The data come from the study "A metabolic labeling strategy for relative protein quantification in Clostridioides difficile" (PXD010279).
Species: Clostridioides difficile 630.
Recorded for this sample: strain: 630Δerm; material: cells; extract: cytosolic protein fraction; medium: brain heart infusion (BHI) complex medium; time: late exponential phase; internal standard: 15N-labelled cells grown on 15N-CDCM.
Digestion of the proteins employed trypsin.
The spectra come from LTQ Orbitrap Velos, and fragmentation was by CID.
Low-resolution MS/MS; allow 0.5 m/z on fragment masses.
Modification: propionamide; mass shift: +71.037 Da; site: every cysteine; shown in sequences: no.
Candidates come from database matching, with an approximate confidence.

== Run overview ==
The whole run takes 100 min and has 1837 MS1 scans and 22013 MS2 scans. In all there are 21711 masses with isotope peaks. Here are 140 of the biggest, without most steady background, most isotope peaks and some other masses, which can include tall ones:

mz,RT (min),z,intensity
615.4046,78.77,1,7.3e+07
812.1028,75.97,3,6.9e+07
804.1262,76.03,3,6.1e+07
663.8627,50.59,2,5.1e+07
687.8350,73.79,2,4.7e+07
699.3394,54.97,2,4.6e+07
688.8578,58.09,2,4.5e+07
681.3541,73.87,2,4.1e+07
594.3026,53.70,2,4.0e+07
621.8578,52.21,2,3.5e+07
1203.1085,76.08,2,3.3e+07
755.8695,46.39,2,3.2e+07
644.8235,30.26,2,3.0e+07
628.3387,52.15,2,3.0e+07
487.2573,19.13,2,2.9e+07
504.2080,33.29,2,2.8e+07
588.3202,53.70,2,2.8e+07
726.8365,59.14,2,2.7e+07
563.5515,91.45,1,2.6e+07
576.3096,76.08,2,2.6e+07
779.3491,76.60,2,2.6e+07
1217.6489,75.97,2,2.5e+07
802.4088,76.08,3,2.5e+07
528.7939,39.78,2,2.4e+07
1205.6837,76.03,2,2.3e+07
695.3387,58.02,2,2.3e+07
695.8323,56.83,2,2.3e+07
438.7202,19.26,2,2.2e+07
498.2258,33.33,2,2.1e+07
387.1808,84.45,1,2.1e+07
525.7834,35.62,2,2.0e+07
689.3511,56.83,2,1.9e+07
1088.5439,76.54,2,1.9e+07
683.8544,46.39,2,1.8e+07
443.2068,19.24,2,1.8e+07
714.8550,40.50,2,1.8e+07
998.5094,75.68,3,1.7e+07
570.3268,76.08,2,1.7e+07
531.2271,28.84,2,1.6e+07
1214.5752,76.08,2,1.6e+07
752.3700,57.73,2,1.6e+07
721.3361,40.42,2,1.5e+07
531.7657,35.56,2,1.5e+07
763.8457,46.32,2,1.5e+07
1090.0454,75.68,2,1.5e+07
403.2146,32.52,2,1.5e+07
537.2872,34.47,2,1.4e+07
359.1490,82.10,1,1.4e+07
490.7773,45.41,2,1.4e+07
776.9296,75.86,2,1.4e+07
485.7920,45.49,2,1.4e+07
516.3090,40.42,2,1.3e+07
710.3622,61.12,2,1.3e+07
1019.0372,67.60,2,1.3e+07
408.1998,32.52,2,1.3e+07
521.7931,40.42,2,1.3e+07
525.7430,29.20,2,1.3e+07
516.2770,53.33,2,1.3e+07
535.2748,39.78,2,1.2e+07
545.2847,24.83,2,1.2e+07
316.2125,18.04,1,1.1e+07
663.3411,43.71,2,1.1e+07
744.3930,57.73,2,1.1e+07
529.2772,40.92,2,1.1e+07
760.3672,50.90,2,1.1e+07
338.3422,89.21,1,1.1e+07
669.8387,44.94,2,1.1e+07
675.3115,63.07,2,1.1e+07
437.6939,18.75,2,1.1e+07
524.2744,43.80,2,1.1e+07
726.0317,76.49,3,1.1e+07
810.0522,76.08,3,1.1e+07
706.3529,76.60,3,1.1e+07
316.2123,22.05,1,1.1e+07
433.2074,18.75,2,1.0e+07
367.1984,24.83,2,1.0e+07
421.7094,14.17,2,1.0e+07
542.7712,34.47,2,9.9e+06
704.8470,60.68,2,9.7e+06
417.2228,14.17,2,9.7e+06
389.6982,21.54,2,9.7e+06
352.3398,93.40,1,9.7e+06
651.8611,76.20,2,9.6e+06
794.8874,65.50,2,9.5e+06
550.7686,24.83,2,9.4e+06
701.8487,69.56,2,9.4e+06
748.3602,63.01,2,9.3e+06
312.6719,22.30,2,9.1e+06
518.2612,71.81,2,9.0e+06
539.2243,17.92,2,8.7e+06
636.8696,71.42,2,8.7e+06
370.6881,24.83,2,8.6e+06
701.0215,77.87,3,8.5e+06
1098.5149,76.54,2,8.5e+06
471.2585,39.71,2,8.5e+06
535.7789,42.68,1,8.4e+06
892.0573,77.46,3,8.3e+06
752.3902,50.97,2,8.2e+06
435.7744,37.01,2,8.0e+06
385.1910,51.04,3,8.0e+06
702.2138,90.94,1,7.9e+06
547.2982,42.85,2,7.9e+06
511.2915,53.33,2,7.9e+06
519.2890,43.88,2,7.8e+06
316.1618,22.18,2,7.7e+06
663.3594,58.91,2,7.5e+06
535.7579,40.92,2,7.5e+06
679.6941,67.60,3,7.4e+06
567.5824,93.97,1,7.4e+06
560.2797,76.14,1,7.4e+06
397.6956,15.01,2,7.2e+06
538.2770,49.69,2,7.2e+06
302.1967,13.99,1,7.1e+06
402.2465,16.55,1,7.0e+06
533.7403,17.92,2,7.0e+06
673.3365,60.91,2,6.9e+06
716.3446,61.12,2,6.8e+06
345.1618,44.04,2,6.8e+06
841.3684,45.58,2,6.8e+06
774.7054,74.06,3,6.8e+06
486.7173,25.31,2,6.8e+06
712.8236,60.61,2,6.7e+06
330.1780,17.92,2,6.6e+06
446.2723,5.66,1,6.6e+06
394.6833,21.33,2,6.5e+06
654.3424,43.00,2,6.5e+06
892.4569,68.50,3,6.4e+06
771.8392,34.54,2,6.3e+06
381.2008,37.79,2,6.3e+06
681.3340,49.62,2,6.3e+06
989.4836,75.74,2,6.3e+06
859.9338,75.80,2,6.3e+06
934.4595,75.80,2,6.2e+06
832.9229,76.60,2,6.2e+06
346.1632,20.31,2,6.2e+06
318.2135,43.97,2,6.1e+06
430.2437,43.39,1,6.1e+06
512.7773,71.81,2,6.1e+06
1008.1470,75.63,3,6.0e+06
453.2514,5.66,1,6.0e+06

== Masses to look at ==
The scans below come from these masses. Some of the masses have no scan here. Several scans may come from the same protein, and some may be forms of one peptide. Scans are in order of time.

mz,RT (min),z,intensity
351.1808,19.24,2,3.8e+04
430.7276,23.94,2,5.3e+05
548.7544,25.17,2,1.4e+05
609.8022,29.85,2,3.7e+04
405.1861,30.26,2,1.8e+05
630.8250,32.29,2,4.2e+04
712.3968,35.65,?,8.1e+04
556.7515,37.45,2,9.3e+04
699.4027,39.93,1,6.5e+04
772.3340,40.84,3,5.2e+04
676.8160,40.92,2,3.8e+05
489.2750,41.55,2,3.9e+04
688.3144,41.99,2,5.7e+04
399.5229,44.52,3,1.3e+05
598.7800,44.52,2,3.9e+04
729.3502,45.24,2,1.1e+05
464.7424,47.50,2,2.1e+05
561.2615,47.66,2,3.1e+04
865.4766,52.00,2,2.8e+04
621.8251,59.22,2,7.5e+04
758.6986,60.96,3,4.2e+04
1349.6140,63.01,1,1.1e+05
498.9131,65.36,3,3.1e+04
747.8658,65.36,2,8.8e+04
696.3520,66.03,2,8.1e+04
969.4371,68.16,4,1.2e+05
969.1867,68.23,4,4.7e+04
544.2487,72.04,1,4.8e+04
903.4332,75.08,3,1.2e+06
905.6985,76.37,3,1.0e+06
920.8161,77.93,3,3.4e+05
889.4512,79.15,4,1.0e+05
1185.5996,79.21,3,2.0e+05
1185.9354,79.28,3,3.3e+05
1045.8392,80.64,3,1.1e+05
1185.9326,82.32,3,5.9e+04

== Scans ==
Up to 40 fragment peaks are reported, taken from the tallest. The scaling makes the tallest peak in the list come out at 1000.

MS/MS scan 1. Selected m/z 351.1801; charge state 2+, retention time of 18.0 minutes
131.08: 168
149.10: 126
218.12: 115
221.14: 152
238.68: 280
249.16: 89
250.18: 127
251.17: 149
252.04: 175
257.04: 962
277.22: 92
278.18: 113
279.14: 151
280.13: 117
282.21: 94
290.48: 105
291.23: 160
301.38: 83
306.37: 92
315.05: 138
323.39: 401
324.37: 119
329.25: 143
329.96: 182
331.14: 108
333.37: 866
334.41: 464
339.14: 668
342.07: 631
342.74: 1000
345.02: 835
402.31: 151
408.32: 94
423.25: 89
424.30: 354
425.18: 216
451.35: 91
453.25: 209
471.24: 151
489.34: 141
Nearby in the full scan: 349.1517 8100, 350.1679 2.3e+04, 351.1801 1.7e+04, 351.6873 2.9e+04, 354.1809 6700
Sequence: unassigned

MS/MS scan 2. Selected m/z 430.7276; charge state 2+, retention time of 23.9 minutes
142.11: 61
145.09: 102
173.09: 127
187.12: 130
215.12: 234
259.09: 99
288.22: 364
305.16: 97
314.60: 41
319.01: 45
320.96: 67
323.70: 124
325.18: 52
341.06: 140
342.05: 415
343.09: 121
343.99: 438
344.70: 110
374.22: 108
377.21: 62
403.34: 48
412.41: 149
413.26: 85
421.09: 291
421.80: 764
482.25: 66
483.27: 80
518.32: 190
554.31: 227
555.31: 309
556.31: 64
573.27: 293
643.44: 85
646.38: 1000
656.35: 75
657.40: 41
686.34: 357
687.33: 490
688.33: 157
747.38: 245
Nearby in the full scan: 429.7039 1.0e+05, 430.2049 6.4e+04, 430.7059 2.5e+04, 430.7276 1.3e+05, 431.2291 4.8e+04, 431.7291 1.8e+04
Sequence: ITQDDIR [99%]
Ions assigned: y5 (646.38); p-H2O²⁺ (421.80); y2 (288.22); b6 (686.34); b5-H2O (555.31); b5 (573.27); y6 (747.38); b2 (215.12); y4 (518.32); a2 (187.12); y5²⁺ (323.70); y6²⁺ (374.22); b3-H2O (325.18); y3 (403.34)

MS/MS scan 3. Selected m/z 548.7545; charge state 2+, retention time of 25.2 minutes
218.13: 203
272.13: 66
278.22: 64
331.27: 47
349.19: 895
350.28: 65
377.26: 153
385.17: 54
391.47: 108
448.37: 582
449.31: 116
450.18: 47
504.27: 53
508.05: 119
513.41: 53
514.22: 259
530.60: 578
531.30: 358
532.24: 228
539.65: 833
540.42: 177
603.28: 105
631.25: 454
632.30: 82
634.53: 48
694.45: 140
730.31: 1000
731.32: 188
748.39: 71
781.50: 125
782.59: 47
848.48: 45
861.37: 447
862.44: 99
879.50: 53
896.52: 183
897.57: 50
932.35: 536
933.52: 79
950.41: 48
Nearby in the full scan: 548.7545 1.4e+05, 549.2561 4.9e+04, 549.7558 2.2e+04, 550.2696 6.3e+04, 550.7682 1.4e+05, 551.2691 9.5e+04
Sequence: EADSM(ox)VVMAK [99%]
Ions assigned: b7-H2O (730.31); y3 (349.19); p-H2O²⁺ (539.65); y4 (448.37); b6-H2O (631.25); b8-H2O (861.37); y2 (218.13); b7-H2O M+1 (731.32); y8 (896.52); y6 (694.45); y7 (781.50); y4 M+1 (449.31); y7²⁺ (391.47); b8-H2O M+1 (862.44); b6-H2O M+1 (632.30); b7 (748.39); y3 M+1 (350.28); b4-H2O (385.17); y8 M+1 (897.57); y3-H2O (331.27); y7 M+1 (782.59)

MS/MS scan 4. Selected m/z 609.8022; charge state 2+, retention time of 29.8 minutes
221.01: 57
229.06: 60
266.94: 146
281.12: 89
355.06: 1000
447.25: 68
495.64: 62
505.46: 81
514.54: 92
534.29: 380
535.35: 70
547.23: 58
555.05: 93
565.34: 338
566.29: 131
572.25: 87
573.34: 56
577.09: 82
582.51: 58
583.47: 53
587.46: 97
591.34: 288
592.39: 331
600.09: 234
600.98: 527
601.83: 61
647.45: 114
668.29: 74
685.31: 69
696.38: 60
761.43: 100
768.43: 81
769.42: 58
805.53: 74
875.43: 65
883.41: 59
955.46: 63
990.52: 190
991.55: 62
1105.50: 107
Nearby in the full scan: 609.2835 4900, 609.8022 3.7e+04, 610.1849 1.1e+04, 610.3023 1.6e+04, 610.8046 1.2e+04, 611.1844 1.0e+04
Sequence: IDDNNISNSVK [99%]
Ions assigned: p-H2O²⁺ (600.98); y5 (534.29); y9 (990.52); y6 (647.45); y10 (1105.50); y7 (761.43); b5 (572.25); b6-NH3 (668.29); y5 M+1 (535.35); b6 (685.31); y4 (447.25); y8 (875.43); b9-H2O (955.46); y9 M+1 (991.55); b2 (229.06)

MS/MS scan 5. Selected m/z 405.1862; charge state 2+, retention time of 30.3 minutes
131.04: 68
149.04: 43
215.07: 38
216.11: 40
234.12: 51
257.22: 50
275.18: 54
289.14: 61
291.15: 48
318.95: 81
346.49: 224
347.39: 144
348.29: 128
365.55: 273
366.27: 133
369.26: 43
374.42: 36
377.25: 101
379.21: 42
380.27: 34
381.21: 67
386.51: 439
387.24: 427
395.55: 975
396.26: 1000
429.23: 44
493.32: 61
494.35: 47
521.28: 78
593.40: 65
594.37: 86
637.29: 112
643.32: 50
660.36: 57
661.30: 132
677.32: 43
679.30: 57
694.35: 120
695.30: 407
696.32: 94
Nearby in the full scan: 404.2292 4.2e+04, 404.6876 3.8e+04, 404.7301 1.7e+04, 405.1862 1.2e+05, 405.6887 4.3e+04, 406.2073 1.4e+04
Sequence: no confident match

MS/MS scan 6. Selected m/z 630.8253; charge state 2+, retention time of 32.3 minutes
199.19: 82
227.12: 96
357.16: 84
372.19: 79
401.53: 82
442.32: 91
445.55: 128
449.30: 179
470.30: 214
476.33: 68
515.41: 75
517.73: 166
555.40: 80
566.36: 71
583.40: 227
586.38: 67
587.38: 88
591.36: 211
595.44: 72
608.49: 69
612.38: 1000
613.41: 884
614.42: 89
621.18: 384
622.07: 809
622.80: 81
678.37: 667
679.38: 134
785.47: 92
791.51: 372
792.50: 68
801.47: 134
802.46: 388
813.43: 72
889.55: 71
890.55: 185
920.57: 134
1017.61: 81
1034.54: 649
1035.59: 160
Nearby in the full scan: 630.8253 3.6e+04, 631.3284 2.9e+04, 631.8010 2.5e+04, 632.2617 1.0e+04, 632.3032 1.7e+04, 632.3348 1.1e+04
Sequence: IINELSDNNTK [99%]
Ions assigned: p-H2O²⁺ (622.07); y6 (678.37); y9 (1034.54); y7 (791.51); b5 (583.40); b4 (470.30); y5 (591.36); y9²⁺ (517.73); y9 M+1 (1035.59); y6 M+1 (679.38); y8 (920.57); b2 (227.12); b7 (785.47); a4 (442.32); a2 (199.19); a5 (555.40); b5-NH3 (566.36); y7 M+1 (792.50); y4 (476.33)

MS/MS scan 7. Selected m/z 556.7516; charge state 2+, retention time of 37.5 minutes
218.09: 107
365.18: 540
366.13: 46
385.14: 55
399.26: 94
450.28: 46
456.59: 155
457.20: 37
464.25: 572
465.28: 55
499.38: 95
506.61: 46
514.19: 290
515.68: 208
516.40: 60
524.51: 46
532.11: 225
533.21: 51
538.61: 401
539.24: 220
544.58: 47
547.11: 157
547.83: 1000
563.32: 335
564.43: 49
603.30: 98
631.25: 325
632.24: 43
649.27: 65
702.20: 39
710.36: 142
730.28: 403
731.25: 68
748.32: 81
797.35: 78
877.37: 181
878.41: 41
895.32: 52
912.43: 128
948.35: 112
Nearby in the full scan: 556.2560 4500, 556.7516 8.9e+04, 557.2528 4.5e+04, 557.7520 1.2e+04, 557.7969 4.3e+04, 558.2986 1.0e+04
Compared with scan 3, the neutral mass is about 15.99 Da heavier. Shared peaks include that scan's b7 and y2. Shifted by that mass, divided by the ion's charge: that scan's y3 to 365.18, y4 to 464.25, y6 to 710.36, y7 to 797.35, y7²⁺ to 399.26.
Sequence: EADSM(ox)VVM(ox)AK [99%]
Ions assigned: p-H2O²⁺ (547.83); y4 (464.25); y3 (365.18); b7-H2O (730.28); y5 (563.32); b6-H2O (631.25); b5-H2O (532.11); b8-H2O (877.37); y8²⁺ (456.59); y6 (710.36); y8 (912.43); b9-H2O (948.35); y2 (218.09); y7²⁺ (399.26); b7 (748.32); y7 (797.35); b7-H2O M+1 (731.25); b6 (649.27); b4-H2O (385.14); y4 M+1 (465.28); b8 (895.32); b5-H2O M+1 (533.21); y5 M+1 (564.43); y3 M+1 (366.13); b8-H2O M+1 (878.41)

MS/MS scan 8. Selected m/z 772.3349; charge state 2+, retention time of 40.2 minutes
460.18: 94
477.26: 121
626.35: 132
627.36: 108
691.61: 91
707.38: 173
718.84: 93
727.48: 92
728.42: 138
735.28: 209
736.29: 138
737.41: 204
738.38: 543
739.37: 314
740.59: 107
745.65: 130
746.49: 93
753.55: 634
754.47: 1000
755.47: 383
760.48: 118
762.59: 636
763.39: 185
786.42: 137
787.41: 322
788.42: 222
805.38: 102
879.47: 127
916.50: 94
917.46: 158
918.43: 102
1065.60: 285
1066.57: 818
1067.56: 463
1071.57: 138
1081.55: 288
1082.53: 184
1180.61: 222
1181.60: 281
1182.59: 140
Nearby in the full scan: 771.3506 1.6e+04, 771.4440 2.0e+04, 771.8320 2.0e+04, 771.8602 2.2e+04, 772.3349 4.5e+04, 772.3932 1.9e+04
Sequence: no confident match

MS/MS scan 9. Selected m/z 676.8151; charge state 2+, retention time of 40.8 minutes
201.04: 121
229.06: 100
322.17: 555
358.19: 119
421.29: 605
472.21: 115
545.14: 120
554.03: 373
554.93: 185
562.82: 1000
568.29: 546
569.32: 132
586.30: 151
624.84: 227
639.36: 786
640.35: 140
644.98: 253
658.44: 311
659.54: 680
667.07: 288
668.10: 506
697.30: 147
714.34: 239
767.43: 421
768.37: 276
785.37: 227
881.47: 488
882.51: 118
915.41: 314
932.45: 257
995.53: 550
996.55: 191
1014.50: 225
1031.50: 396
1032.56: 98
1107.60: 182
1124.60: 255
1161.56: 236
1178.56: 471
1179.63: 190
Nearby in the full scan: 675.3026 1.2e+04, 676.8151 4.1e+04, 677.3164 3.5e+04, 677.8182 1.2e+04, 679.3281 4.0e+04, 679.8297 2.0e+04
Sequence: DIENNQAM(ox)VFR [99%]
Ions assigned: y9²⁺ (562.82); y5 (639.36); y3 (421.29); y2 (322.17); y8 (995.53); y4 (568.29); p-H2O²⁺ (668.10); y7 (881.47); b10 (1178.56); y6 (767.43); b9 (1031.50); b8-NH3 (915.41); b8 (932.45); y9 (1124.60); b6 (714.34); b10-NH3 (1161.56); b7 (785.37); b9-NH3 (1014.50); y8 M+1 (996.55); b10 M+1 (1179.63); y9-NH3 (1107.60); b5 (586.30); b6-NH3 (697.30); y5 M+1 (640.35); y4 M+1 (569.32); a2 (201.04); b3 (358.19); y7 M+1 (882.51); b4 (472.21); b2 (229.06); b9 M+1 (1032.56)

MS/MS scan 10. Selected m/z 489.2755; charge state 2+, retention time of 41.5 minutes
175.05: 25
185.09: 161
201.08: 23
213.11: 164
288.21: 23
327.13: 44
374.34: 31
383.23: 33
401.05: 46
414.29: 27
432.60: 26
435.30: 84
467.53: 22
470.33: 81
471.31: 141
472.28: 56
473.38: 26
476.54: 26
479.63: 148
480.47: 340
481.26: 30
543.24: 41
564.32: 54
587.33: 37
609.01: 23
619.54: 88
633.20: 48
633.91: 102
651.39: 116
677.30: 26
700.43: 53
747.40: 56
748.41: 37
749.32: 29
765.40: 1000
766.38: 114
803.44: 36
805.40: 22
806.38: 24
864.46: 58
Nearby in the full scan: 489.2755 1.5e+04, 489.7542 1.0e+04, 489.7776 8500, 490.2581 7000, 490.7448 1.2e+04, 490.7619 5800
Sequence: IVNSEFIR [99%]
Ions assigned: y6 (765.40); p-H2O²⁺ (480.47); b2 (213.11); a2 (185.09); y5 (651.39); y6 M+1 (766.38); y3 (435.30); y7 (864.46); y6-H2O (747.40); y4 (564.32); b3 (327.13); b5 (543.24); b7 (803.44); y6²⁺ (383.23); b4 (414.29); y1 (175.05); y2 (288.21)

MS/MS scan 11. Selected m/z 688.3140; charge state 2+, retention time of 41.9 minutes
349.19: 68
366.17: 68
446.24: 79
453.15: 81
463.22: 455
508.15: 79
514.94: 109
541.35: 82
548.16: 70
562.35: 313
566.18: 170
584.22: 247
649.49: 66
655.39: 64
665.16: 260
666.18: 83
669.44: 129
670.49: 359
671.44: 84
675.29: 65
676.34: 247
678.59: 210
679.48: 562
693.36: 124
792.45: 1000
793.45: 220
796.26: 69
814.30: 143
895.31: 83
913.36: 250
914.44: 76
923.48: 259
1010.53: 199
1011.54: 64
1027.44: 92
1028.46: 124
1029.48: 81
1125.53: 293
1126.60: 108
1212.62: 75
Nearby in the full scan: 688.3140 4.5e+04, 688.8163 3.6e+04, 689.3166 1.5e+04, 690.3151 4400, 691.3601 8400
Sequence: YSDSMVMVNTTK [99%]
Ions assigned: y7 (792.45); p-H2O²⁺ (679.48); y4 (463.22); y5 (562.35); y10 (1125.53); y8 (923.48); b8 (913.36); b5 (584.22); y6-NH3 (676.34); y7 M+1 (793.45); y9 (1010.53); b5-H2O (566.18); b7 (814.30); y6 (693.36); y10 M+1 (1126.60); b9 (1027.44); b8-H2O (895.31); b4 (453.15); y4-NH3 (446.24); b8 M+1 (914.44); y11 (1212.62); b7-H2O (796.26); b3 (366.17); y3 (349.19); y6-H2O (675.29); a6 (655.39); y9 M+1 (1011.54)

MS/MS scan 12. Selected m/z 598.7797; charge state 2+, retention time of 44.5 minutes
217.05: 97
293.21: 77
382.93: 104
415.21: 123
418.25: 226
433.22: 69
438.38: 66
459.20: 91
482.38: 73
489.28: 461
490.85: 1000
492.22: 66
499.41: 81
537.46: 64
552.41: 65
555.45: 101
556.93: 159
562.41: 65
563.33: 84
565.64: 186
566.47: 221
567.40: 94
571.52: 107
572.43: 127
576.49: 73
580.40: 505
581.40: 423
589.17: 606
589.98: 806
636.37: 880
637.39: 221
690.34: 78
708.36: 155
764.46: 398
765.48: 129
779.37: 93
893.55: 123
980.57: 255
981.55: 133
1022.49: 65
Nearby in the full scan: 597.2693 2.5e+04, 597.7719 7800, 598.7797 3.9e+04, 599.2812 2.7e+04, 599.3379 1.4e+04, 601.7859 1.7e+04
Sequence: SESEKFAGGER [99%]
Ions assigned: y9²⁺ (490.85); y6 (636.37); p-H2O²⁺ (589.98); y5 (489.28); y7 (764.46); y9 (980.57); y4 (418.25); y6 M+1 (637.39); b6 (708.36); y9 M+1 (981.55); y7 M+1 (765.48); y8 (893.55); b4-H2O (415.21); y7²⁺ (382.93); y10²⁺ (555.45); b2 (217.05); b7 (779.37); b6-H2O (690.34); b4 (433.22); b10 (1022.49)

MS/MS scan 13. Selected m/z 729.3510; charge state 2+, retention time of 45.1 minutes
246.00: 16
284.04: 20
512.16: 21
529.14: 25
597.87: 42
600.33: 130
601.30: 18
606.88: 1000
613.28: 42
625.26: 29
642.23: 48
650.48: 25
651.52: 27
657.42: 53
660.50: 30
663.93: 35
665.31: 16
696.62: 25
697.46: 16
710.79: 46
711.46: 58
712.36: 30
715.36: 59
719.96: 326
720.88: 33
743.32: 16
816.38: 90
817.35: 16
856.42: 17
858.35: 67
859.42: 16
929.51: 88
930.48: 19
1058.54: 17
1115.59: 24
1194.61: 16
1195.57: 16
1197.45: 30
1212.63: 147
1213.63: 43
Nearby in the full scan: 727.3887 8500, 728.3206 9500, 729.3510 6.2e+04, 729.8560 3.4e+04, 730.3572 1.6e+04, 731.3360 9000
Sequence: MNPGELTDPEINK [99%]
Ions assigned: y11²⁺ (606.88); p-H2O²⁺ (719.96); y11 (1212.63); y5 (600.33); y7 (816.38); y8 (929.51); b8 (858.35); b6 (642.23); y11 M+1 (1213.63); y11-H2O²⁺ (597.87); y12²⁺ (663.93); b11 (1197.45); b6-NH3 (625.26); b5 (529.14); y10 (1115.59); b5-NH3 (512.16); y8 M+1 (930.48); y5 M+1 (601.30); y7 M+1 (817.35); b7 (743.32); b8 M+1 (859.42); y11-H2O (1194.61)

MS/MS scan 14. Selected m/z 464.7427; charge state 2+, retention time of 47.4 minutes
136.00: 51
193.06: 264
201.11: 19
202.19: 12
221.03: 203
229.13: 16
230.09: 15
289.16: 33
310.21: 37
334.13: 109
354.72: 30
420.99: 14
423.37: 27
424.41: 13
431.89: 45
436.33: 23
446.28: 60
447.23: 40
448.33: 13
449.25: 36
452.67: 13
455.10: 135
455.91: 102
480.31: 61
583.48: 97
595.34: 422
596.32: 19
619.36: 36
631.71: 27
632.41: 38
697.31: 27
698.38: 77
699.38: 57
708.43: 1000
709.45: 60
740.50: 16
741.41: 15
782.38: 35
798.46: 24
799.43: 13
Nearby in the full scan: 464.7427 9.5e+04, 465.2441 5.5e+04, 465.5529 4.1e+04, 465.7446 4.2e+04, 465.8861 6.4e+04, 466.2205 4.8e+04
Sequence: GYIDGIYK [99%]
Ions assigned: y6 (708.43); y5 (595.34); a2 (193.06); b2 (221.03); b3 (334.13); y4 (480.31); y6 M+1 (709.45); imm. Y (136.00); y2 (310.21); b4 (449.25); b6 (619.36); b7 (782.38); y5-H2O²⁺ (289.16); y6²⁺ (354.72); y3 (423.37); y7²⁺ (436.33); y5 M+1 (596.32)

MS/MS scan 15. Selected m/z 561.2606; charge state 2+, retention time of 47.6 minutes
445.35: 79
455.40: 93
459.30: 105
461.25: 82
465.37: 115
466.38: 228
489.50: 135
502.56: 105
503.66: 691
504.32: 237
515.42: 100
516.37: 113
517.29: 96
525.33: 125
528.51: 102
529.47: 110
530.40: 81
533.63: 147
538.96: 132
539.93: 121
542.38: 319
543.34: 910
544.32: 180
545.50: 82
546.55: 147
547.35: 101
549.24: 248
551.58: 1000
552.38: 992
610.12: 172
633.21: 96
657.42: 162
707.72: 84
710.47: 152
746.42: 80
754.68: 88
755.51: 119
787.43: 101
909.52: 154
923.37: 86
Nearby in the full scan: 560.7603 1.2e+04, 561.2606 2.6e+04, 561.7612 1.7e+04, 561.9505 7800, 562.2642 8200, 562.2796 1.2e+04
Sequence: no peptide assigned

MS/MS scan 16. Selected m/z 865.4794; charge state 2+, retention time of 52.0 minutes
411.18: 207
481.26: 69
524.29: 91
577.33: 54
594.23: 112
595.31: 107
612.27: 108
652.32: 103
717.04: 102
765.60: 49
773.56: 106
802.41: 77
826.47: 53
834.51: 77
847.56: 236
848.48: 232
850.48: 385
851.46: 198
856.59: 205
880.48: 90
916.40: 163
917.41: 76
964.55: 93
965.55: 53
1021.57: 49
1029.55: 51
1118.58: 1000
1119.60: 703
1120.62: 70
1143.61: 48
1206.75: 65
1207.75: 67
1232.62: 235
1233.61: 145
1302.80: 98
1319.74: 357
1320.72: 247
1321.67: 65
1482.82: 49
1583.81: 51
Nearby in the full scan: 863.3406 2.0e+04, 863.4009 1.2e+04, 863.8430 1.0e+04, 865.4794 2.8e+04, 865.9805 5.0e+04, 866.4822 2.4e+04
Sequence: AIILSNPGNPTGAIYTK [99%]
Ions assigned: y11 (1118.58); y11 M+1 (1119.60); y8 (850.48); y13 or b14 (1319.74); y12 (1232.62); y3 (411.18); p-H2O²⁺ (856.59); y8 M+1 (851.46); y12 M+1 (1233.61); b6-H2O (594.23); b6 (612.27); y5 or b6-NH3 (595.31); y15²⁺ (773.56); y6 (652.32); y14²⁺ (717.04); y9 (964.55); y4 (524.29); b9 (880.48); b5-NH3 (481.26); b13 (1206.75); y5-H2O (577.33); y9 M+1 (965.55); b16 (1583.81); y10 (1021.57); b15 (1482.82)

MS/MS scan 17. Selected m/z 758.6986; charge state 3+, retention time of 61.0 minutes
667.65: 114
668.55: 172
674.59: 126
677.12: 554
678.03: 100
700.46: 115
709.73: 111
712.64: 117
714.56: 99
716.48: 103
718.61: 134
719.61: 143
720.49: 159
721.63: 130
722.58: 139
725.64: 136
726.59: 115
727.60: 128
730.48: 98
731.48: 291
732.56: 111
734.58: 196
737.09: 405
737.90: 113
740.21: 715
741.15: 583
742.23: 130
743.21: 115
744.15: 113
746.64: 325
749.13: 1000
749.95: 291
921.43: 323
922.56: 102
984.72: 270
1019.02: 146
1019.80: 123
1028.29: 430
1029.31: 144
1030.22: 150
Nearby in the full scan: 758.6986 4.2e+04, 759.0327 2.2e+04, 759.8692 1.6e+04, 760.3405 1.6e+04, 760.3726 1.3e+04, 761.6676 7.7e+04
Sequence: no confident match

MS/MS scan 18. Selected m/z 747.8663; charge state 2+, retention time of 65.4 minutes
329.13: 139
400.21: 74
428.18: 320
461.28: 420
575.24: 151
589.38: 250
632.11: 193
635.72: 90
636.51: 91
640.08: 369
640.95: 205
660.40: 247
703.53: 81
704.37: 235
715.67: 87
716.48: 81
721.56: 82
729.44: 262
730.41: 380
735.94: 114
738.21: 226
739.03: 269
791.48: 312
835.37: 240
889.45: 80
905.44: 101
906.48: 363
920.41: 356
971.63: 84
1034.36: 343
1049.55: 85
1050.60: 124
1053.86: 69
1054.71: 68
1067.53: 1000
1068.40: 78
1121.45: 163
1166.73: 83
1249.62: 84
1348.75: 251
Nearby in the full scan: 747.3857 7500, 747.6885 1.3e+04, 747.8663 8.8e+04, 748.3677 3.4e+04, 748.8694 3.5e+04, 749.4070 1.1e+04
Sequence: DVNVFEMAQSQVK [99%]
Ions assigned: y9 (1067.53); y4 (461.28); b8 (906.48); y8 (920.41); b9 (1034.36); b4 (428.18); y7 (791.48); p-H2O²⁺ (739.03); b12 (1348.75); y5 (589.38); y6 (660.40); b7 (835.37); b6 (704.37); b10 (1121.45); b5 (575.24); b3 (329.13); y9-NH3 (1050.60); y9-H2O (1049.55); b11 (1249.62); y10 (1166.73); b8-NH3 (889.45); y9 M+1 (1068.40); a4 (400.21)

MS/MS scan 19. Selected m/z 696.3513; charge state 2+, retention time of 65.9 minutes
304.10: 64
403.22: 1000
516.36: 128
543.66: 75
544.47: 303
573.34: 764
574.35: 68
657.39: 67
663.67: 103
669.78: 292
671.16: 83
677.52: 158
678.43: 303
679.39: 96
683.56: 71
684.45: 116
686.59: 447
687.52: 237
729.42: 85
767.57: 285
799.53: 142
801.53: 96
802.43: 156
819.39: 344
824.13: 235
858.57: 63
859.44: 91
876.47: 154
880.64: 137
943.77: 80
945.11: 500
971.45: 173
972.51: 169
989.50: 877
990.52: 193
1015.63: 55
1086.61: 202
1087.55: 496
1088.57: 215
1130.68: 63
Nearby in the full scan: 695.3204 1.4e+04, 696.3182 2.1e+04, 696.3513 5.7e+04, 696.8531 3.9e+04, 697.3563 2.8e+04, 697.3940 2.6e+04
Sequence: FNDSELIGIPMR [99%]
Ions assigned: y3 (403.22); b9 (989.50); y5 (573.34); y6 (686.59); b7 (819.39); b10 (1086.61); b9 M+1 (990.52); b9-H2O (971.45); b7-NH3 (802.43); b8 (876.47); y7 (799.53); y4 (516.36); b8-NH3 (859.44); y5 M+1 (574.35); y10 (1130.68); b8-H2O (858.57); y9 (1015.63)

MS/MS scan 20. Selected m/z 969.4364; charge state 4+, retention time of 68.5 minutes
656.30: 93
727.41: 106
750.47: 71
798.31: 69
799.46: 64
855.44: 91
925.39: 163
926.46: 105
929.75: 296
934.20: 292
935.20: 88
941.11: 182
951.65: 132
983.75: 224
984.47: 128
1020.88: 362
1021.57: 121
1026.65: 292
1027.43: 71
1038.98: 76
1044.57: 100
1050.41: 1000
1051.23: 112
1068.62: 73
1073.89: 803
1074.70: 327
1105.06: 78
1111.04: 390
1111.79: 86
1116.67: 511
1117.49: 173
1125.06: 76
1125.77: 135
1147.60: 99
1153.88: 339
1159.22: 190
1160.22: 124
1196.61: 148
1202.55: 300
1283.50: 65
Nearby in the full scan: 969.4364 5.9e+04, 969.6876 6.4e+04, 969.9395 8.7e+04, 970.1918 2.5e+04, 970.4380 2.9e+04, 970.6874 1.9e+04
Sequence: AAQEQQAAQGAEQAQDNGPKDDNVVDADFKEVDEDK with an M+1 precursor [40%]; or AAQEQQAAQGAEQAQDN(deam)GPKDDNVVDADFKEVDEDK [25%]; or AAQEQQAAQGAEQAQDNGPKDDN(deam)VVDADFKEVDEDK [10%]; or anything else [25%]
Ions assigned (first sequence): y30³⁺ (1073.89); y27³⁺ or b10 (983.75); y32³⁺ (1159.22); y25³⁺ (941.11); b7 (727.41); b6 (656.30); y23³⁺ (855.44); y20²⁺ (1125.06); y20³⁺ (750.47); b8 (798.31)

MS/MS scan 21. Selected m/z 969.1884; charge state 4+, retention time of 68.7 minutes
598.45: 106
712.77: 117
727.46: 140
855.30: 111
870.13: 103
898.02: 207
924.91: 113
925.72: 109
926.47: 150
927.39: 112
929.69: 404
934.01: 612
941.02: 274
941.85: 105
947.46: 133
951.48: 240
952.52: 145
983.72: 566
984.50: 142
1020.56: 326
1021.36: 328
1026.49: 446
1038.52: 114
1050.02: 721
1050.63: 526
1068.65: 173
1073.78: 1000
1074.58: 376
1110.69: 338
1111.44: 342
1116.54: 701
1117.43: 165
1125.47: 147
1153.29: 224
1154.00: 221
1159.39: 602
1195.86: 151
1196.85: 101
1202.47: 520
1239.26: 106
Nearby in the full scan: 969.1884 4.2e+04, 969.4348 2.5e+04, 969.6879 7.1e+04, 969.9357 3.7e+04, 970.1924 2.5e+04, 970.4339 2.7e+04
Sequence: AAQEQQAAQGAEQAQDNGPKDDNVVDADFKEVDEDK [90%]
Ions assigned: y30³⁺ (1073.78); y29³⁺ (1050.02); b10 (983.72); y28³⁺ (1026.49); y25³⁺ (941.02); y24³⁺ (898.02); y10 (1195.86); b9 (926.47); y20²⁺ (1125.47); b7 (727.46); y19³⁺ (712.77); b9 M+1 (927.39); y10²⁺ (598.45); y10 M+1 (1196.85)

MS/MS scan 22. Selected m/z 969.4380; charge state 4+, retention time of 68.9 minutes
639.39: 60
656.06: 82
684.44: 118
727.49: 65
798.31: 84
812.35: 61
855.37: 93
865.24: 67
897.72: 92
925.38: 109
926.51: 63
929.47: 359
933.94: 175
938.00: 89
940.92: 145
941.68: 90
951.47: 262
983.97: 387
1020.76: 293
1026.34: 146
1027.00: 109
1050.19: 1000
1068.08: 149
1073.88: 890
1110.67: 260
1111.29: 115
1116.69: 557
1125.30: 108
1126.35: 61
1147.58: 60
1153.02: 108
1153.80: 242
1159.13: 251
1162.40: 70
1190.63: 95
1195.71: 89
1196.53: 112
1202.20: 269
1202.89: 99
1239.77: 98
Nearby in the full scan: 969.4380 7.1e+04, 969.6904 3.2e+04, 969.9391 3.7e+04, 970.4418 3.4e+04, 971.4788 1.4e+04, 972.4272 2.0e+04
Sequence: AAQEQQAAQGAEQAQDNGPKDDNVVDADFKEVDEDK with an M+1 precursor [80%]; or AAQEQQAAQGAEQAQDN(deam)GPKDDNVVDADFKEVDEDK [10%]; or anything else [10%]
Ions assigned (first sequence): y29³⁺ (1050.19); y30³⁺ (1073.88); y33³⁺ (1202.20); y32³⁺ (1159.13); y19²⁺ (1068.08); y25³⁺ (940.92); y20²⁺ (1125.30); y23³⁺ (855.37); y10 (1195.71); b8 (798.31); b7 (727.49); b6-NH3 (639.39)

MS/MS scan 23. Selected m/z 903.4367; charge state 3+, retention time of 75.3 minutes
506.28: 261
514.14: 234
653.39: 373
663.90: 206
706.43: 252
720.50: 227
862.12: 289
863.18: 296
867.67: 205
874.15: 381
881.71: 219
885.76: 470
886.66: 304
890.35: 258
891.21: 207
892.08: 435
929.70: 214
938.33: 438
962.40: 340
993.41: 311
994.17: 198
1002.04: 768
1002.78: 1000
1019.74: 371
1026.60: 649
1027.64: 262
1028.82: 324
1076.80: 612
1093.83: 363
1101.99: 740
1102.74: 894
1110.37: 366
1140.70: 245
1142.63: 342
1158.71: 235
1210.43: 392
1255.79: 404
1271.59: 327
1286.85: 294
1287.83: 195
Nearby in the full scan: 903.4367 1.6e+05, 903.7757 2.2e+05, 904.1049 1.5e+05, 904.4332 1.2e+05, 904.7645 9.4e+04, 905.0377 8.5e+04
Sequence: GYDGISIQQTNYIDNPYIYETLK [90%]
Ions assigned: y16²⁺ (1002.04); y18²⁺ (1101.99); y8 (1026.60); y15²⁺ (938.33); y10 (1255.79); y14²⁺ (874.15); y5 (653.39); b18-H2O²⁺ (1019.74); b19²⁺ (1110.37); b9 (962.40); b18²⁺ (1028.82); y8 M+1 (1027.64); b5 (506.28); b16²⁺ (890.35); b7 (706.43); y9 (1140.70); y19²⁺ (1158.71); y8²⁺ (514.14); b16-H2O²⁺ (881.71); y7 or y15-NH3²⁺ (929.70)

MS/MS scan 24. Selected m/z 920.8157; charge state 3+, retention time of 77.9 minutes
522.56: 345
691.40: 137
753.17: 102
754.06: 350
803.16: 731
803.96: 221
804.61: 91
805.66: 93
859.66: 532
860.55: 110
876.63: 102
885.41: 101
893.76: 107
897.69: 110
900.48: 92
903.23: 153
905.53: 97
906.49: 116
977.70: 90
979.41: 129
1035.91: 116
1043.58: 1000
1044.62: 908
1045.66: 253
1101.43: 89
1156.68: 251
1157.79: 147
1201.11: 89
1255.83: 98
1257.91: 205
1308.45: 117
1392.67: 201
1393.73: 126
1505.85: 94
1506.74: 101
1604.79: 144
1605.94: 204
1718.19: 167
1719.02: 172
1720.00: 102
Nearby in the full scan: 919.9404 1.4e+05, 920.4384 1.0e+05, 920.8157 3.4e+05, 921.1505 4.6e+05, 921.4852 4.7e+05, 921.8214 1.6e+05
Sequence: ISLEEFWASDVDIVIPAALENSITK [90%]
Ions assigned: y10 (1043.58); b14²⁺ (803.16); b15²⁺ (859.66); y10²⁺ (522.56); y11 (1156.68); b12 (1392.67); y11 M+1 (1157.79); b14 (1604.79); y6 (691.40); b18²⁺ (979.41); b12 M+1 (1393.73); b19²⁺ (1035.91); b13 M+1 (1506.74); y12 (1255.83); b7 (905.53); b13 (1505.85); y7 (804.61)

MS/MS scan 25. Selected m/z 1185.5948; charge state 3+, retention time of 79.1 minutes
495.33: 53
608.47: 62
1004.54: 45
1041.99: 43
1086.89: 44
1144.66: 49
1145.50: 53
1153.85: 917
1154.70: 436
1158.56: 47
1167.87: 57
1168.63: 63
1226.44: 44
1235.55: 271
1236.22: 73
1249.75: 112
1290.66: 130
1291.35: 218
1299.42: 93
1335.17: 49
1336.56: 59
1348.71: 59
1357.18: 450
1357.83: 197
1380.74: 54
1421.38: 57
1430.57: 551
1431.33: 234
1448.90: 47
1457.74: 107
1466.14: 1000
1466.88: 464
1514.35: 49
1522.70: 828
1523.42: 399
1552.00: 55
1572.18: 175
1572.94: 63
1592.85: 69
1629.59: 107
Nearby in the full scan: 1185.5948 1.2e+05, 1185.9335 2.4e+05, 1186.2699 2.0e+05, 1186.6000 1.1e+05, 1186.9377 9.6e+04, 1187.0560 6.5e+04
Sequence: GLGANVIAFDQYPNSDLNDILTYKDSLEDLLK [90%]
Ions assigned: y25²⁺ (1466.14); y20²⁺ (1153.85); y26²⁺ (1522.70); y24²⁺ (1430.57); y21²⁺ (1235.55); y27²⁺ (1572.18); b12 (1249.75); y22²⁺ (1299.42); b7-NH3 (608.47); y24-H2O²⁺ (1421.38); b6-NH3 (495.33); y20-H2O²⁺ (1144.66); y17²⁺ (1004.54)

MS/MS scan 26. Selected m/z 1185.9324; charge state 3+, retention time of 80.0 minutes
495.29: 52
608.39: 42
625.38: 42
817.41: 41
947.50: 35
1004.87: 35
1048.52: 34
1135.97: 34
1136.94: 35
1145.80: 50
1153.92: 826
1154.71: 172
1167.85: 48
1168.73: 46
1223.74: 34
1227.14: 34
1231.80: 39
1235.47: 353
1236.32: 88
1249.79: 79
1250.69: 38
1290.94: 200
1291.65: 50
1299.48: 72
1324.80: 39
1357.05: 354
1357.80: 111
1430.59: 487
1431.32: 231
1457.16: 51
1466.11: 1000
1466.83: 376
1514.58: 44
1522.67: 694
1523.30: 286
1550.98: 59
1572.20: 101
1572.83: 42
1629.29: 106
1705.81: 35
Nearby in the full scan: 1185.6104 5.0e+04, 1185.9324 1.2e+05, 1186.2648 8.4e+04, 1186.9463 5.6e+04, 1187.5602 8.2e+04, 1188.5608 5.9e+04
Relative to scan 25, this peptide measures about 1.01 Da heavier. Shared peaks include scan 25's b12, y17²⁺, y20²⁺, y21²⁺, y24²⁺, y25²⁺, y26²⁺ and y27²⁺.
Sequence: GLGANVIAFDQYPNSDLN(deam)DILTYKDSLEDLLK [85%]; or GLGANVIAFDQYPN(deam)SDLNDILTYKDSLEDLLK [5%]
The site of the modification is ambiguous.
Ions assigned (first sequence): y25²⁺ (1466.11); y20²⁺ (1153.92); y26²⁺ (1522.67); y24²⁺ (1430.59); y23²⁺ (1357.05); y21²⁺ (1235.47); y22-H2O²⁺ or y22-NH3²⁺ (1290.94); y28²⁺ (1629.29); y27²⁺ (1572.20); b12 (1249.79); y13 (1550.98); b6-NH3 (495.29); y25-H2O²⁺ (1457.16); b7 (625.38); b7-NH3 (608.39); y7 (817.41); y11 (1324.80); b12 M+1 (1250.69); y17²⁺ (1004.87); y16²⁺ (947.50); y10 (1223.74)

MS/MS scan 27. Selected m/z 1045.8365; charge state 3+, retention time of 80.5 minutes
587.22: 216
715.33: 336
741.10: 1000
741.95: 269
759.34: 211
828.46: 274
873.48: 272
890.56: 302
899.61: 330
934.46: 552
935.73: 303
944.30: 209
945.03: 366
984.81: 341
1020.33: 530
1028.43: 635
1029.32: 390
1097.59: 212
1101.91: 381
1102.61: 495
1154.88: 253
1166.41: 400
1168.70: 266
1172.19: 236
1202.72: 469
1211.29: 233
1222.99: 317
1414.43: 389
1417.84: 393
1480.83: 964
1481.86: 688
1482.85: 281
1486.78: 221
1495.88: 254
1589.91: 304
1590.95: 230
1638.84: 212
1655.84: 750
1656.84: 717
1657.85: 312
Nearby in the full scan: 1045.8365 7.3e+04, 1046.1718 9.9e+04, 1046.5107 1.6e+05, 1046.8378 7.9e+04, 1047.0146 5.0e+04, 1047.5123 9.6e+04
Sequence: NFDSEVLEYATSEGIPELLEALQNYYK [90%]
Ions assigned: y12²⁺ (741.10); y12 (1480.83); b15 (1655.84); b15 M+1 (1656.84); y12 M+1 (1481.86); y8 (1028.43); b8 (934.46); y18²⁺ (1020.33); y20²⁺ (1166.41); y8 M+1 (1029.32); y19²⁺ (1101.91); y17²⁺ (984.81); y5 (715.33); y7 (899.61); y21²⁺ (1222.99); y15²⁺ (890.56); y6 (828.46); b10 (1168.70); b21²⁺ (1154.88); b22²⁺ (1211.29); y4 (587.22); b9 (1097.59); b15-NH3 (1638.84)

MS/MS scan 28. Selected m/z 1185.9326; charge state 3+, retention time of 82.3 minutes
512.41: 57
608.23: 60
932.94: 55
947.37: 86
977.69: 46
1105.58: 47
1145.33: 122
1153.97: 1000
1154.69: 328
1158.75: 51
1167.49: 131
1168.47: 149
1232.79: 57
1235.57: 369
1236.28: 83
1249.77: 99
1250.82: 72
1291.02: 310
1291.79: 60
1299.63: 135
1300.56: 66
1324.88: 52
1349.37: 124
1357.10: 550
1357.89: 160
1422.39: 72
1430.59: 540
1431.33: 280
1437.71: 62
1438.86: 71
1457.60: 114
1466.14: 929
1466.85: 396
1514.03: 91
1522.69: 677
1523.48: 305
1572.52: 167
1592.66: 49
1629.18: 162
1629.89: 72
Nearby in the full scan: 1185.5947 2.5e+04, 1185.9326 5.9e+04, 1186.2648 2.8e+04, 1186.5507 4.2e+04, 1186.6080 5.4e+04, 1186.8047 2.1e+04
The same precursor as scan 26, but 2 min later. Recurring here: scan 26's y20²⁺, y21²⁺, y23²⁺, y24²⁺, y25²⁺, y26²⁺, y27²⁺ and y28²⁺.
Sequence: GLGANVIAFDQYPNSDLN(deam)DILTYKDSLEDLLK [55%]; or GLGANVIAFDQYPN(deam)SDLNDILTYKDSLEDLLK [25%]; or anything else [20%]
The site of the modification is ambiguous.
Ions assigned (first sequence): y20²⁺ (1153.97); y25²⁺ (1466.14); y26²⁺ (1522.69); y23²⁺ (1357.10); y24²⁺ (1430.59); y21²⁺ (1235.57); y27²⁺ (1572.52); y28²⁺ (1629.18); y22²⁺ (1299.63); b22²⁺ (1167.49); y20-H2O²⁺ (1145.33); y25-H2O²⁺ or y25-NH3²⁺ (1457.60); b12 (1249.77); y26-H2O²⁺ (1514.03); y16²⁺ (947.37); b12 M+1 (1250.82); y12 (1437.71); b7-NH3 (608.23); b12-NH3 (1232.79); b6 (512.41); y11 (1324.88); b29²⁺ (1592.66); y19²⁺ (1105.58)

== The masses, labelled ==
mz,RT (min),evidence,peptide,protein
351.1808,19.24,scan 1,unassigned,-
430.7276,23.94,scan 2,ITQDDIR,etfA1
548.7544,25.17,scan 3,EADSM(ox)VVMAK,proS2
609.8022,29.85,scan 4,IDDNNISNSVK,cwp20
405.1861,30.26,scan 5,unassigned,-
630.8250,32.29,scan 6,IINELSDNNTK,Uncharacterized protein (Q184Y4)
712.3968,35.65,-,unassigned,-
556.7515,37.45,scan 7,EADSM(ox)VVM(ox)AK,proS2
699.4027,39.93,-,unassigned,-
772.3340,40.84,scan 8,unassigned,-
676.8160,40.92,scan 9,DIENNQAM(ox)VFR,proS2
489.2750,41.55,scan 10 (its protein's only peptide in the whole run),IVNSEFIR,asnC (rests on one peptide)
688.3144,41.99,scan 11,YSDSMVMVNTTK,pnp
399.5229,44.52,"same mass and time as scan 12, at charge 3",SESEKFAGGER,proS2
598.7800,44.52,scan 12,SESEKFAGGER,proS2
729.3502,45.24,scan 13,MNPGELTDPEINK,ldhA
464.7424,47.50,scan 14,GYIDGIYK,gluD
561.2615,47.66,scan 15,unassigned,-
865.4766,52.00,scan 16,AIILSNPGNPTGAIYTK,aspB
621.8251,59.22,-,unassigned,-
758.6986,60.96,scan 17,unassigned,-
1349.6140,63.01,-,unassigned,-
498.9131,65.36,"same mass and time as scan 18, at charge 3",DVNVFEMAQSQVK,gluD
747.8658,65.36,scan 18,DVNVFEMAQSQVK,gluD
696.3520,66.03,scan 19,FNDSELIGIPMR,proS1
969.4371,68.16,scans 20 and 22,AAQEQQAAQGAEQAQDNGPKDDNVVDADFKEVDEDK with an M+1 precursor (modification uncertain),dnaK
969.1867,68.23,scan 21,AAQEQQAAQGAEQAQDNGPKDDNVVDADFKEVDEDK,dnaK
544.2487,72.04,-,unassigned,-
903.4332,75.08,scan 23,GYDGISIQQTNYIDNPYIYETLK,ldhA
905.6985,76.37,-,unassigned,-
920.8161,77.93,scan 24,ISLEEFWASDVDIVIPAALENSITK,gluD
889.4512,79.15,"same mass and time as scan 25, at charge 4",GLGANVIAFDQYPNSDLNDILTYKDSLEDLLK,ldhA
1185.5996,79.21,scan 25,GLGANVIAFDQYPNSDLNDILTYKDSLEDLLK,ldhA
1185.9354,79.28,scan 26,GLGANVIAFDQYPNSDLN(deam)DILTYKDSLEDLLK (site uncertain),ldhA
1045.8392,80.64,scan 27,NFDSEVLEYATSEGIPELLEALQNYYK,aspB
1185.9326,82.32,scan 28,GLGANVIAFDQYPNSDLN(deam)DILTYKDSLEDLLK (uncertain),"ldhA, if the peptide is right"

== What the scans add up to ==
- Scans 3, 7, 9 and 12: 3 peptides of Proline--tRNA ligase 2 (proS2, Q18CD7). These scans cover residues 205-215, 357-367 and 470-479 of its 481 residues.
- Scans 13, 23, 25 and 26: 3 peptides of D-2-hydroxyacid dehydrogenase (NAD(+)) (ldhA, Q5U922). These scans cover residues 45-67, 168-199 and 274-286 of its 332 residues. Scan 28 may belong here too.
- Scans 14, 18 and 24: 3 peptides of NAD-specific glutamate dehydrogenase (gluD, P27346). These scans cover residues 5-17, 128-135 and 283-307 of its 421 residues.
- Scans 16 and 27: 2 peptides of Aminotransferase (aspB, Q18BK6). These scans cover residues 54-80 and 165-181 of its 398 residues.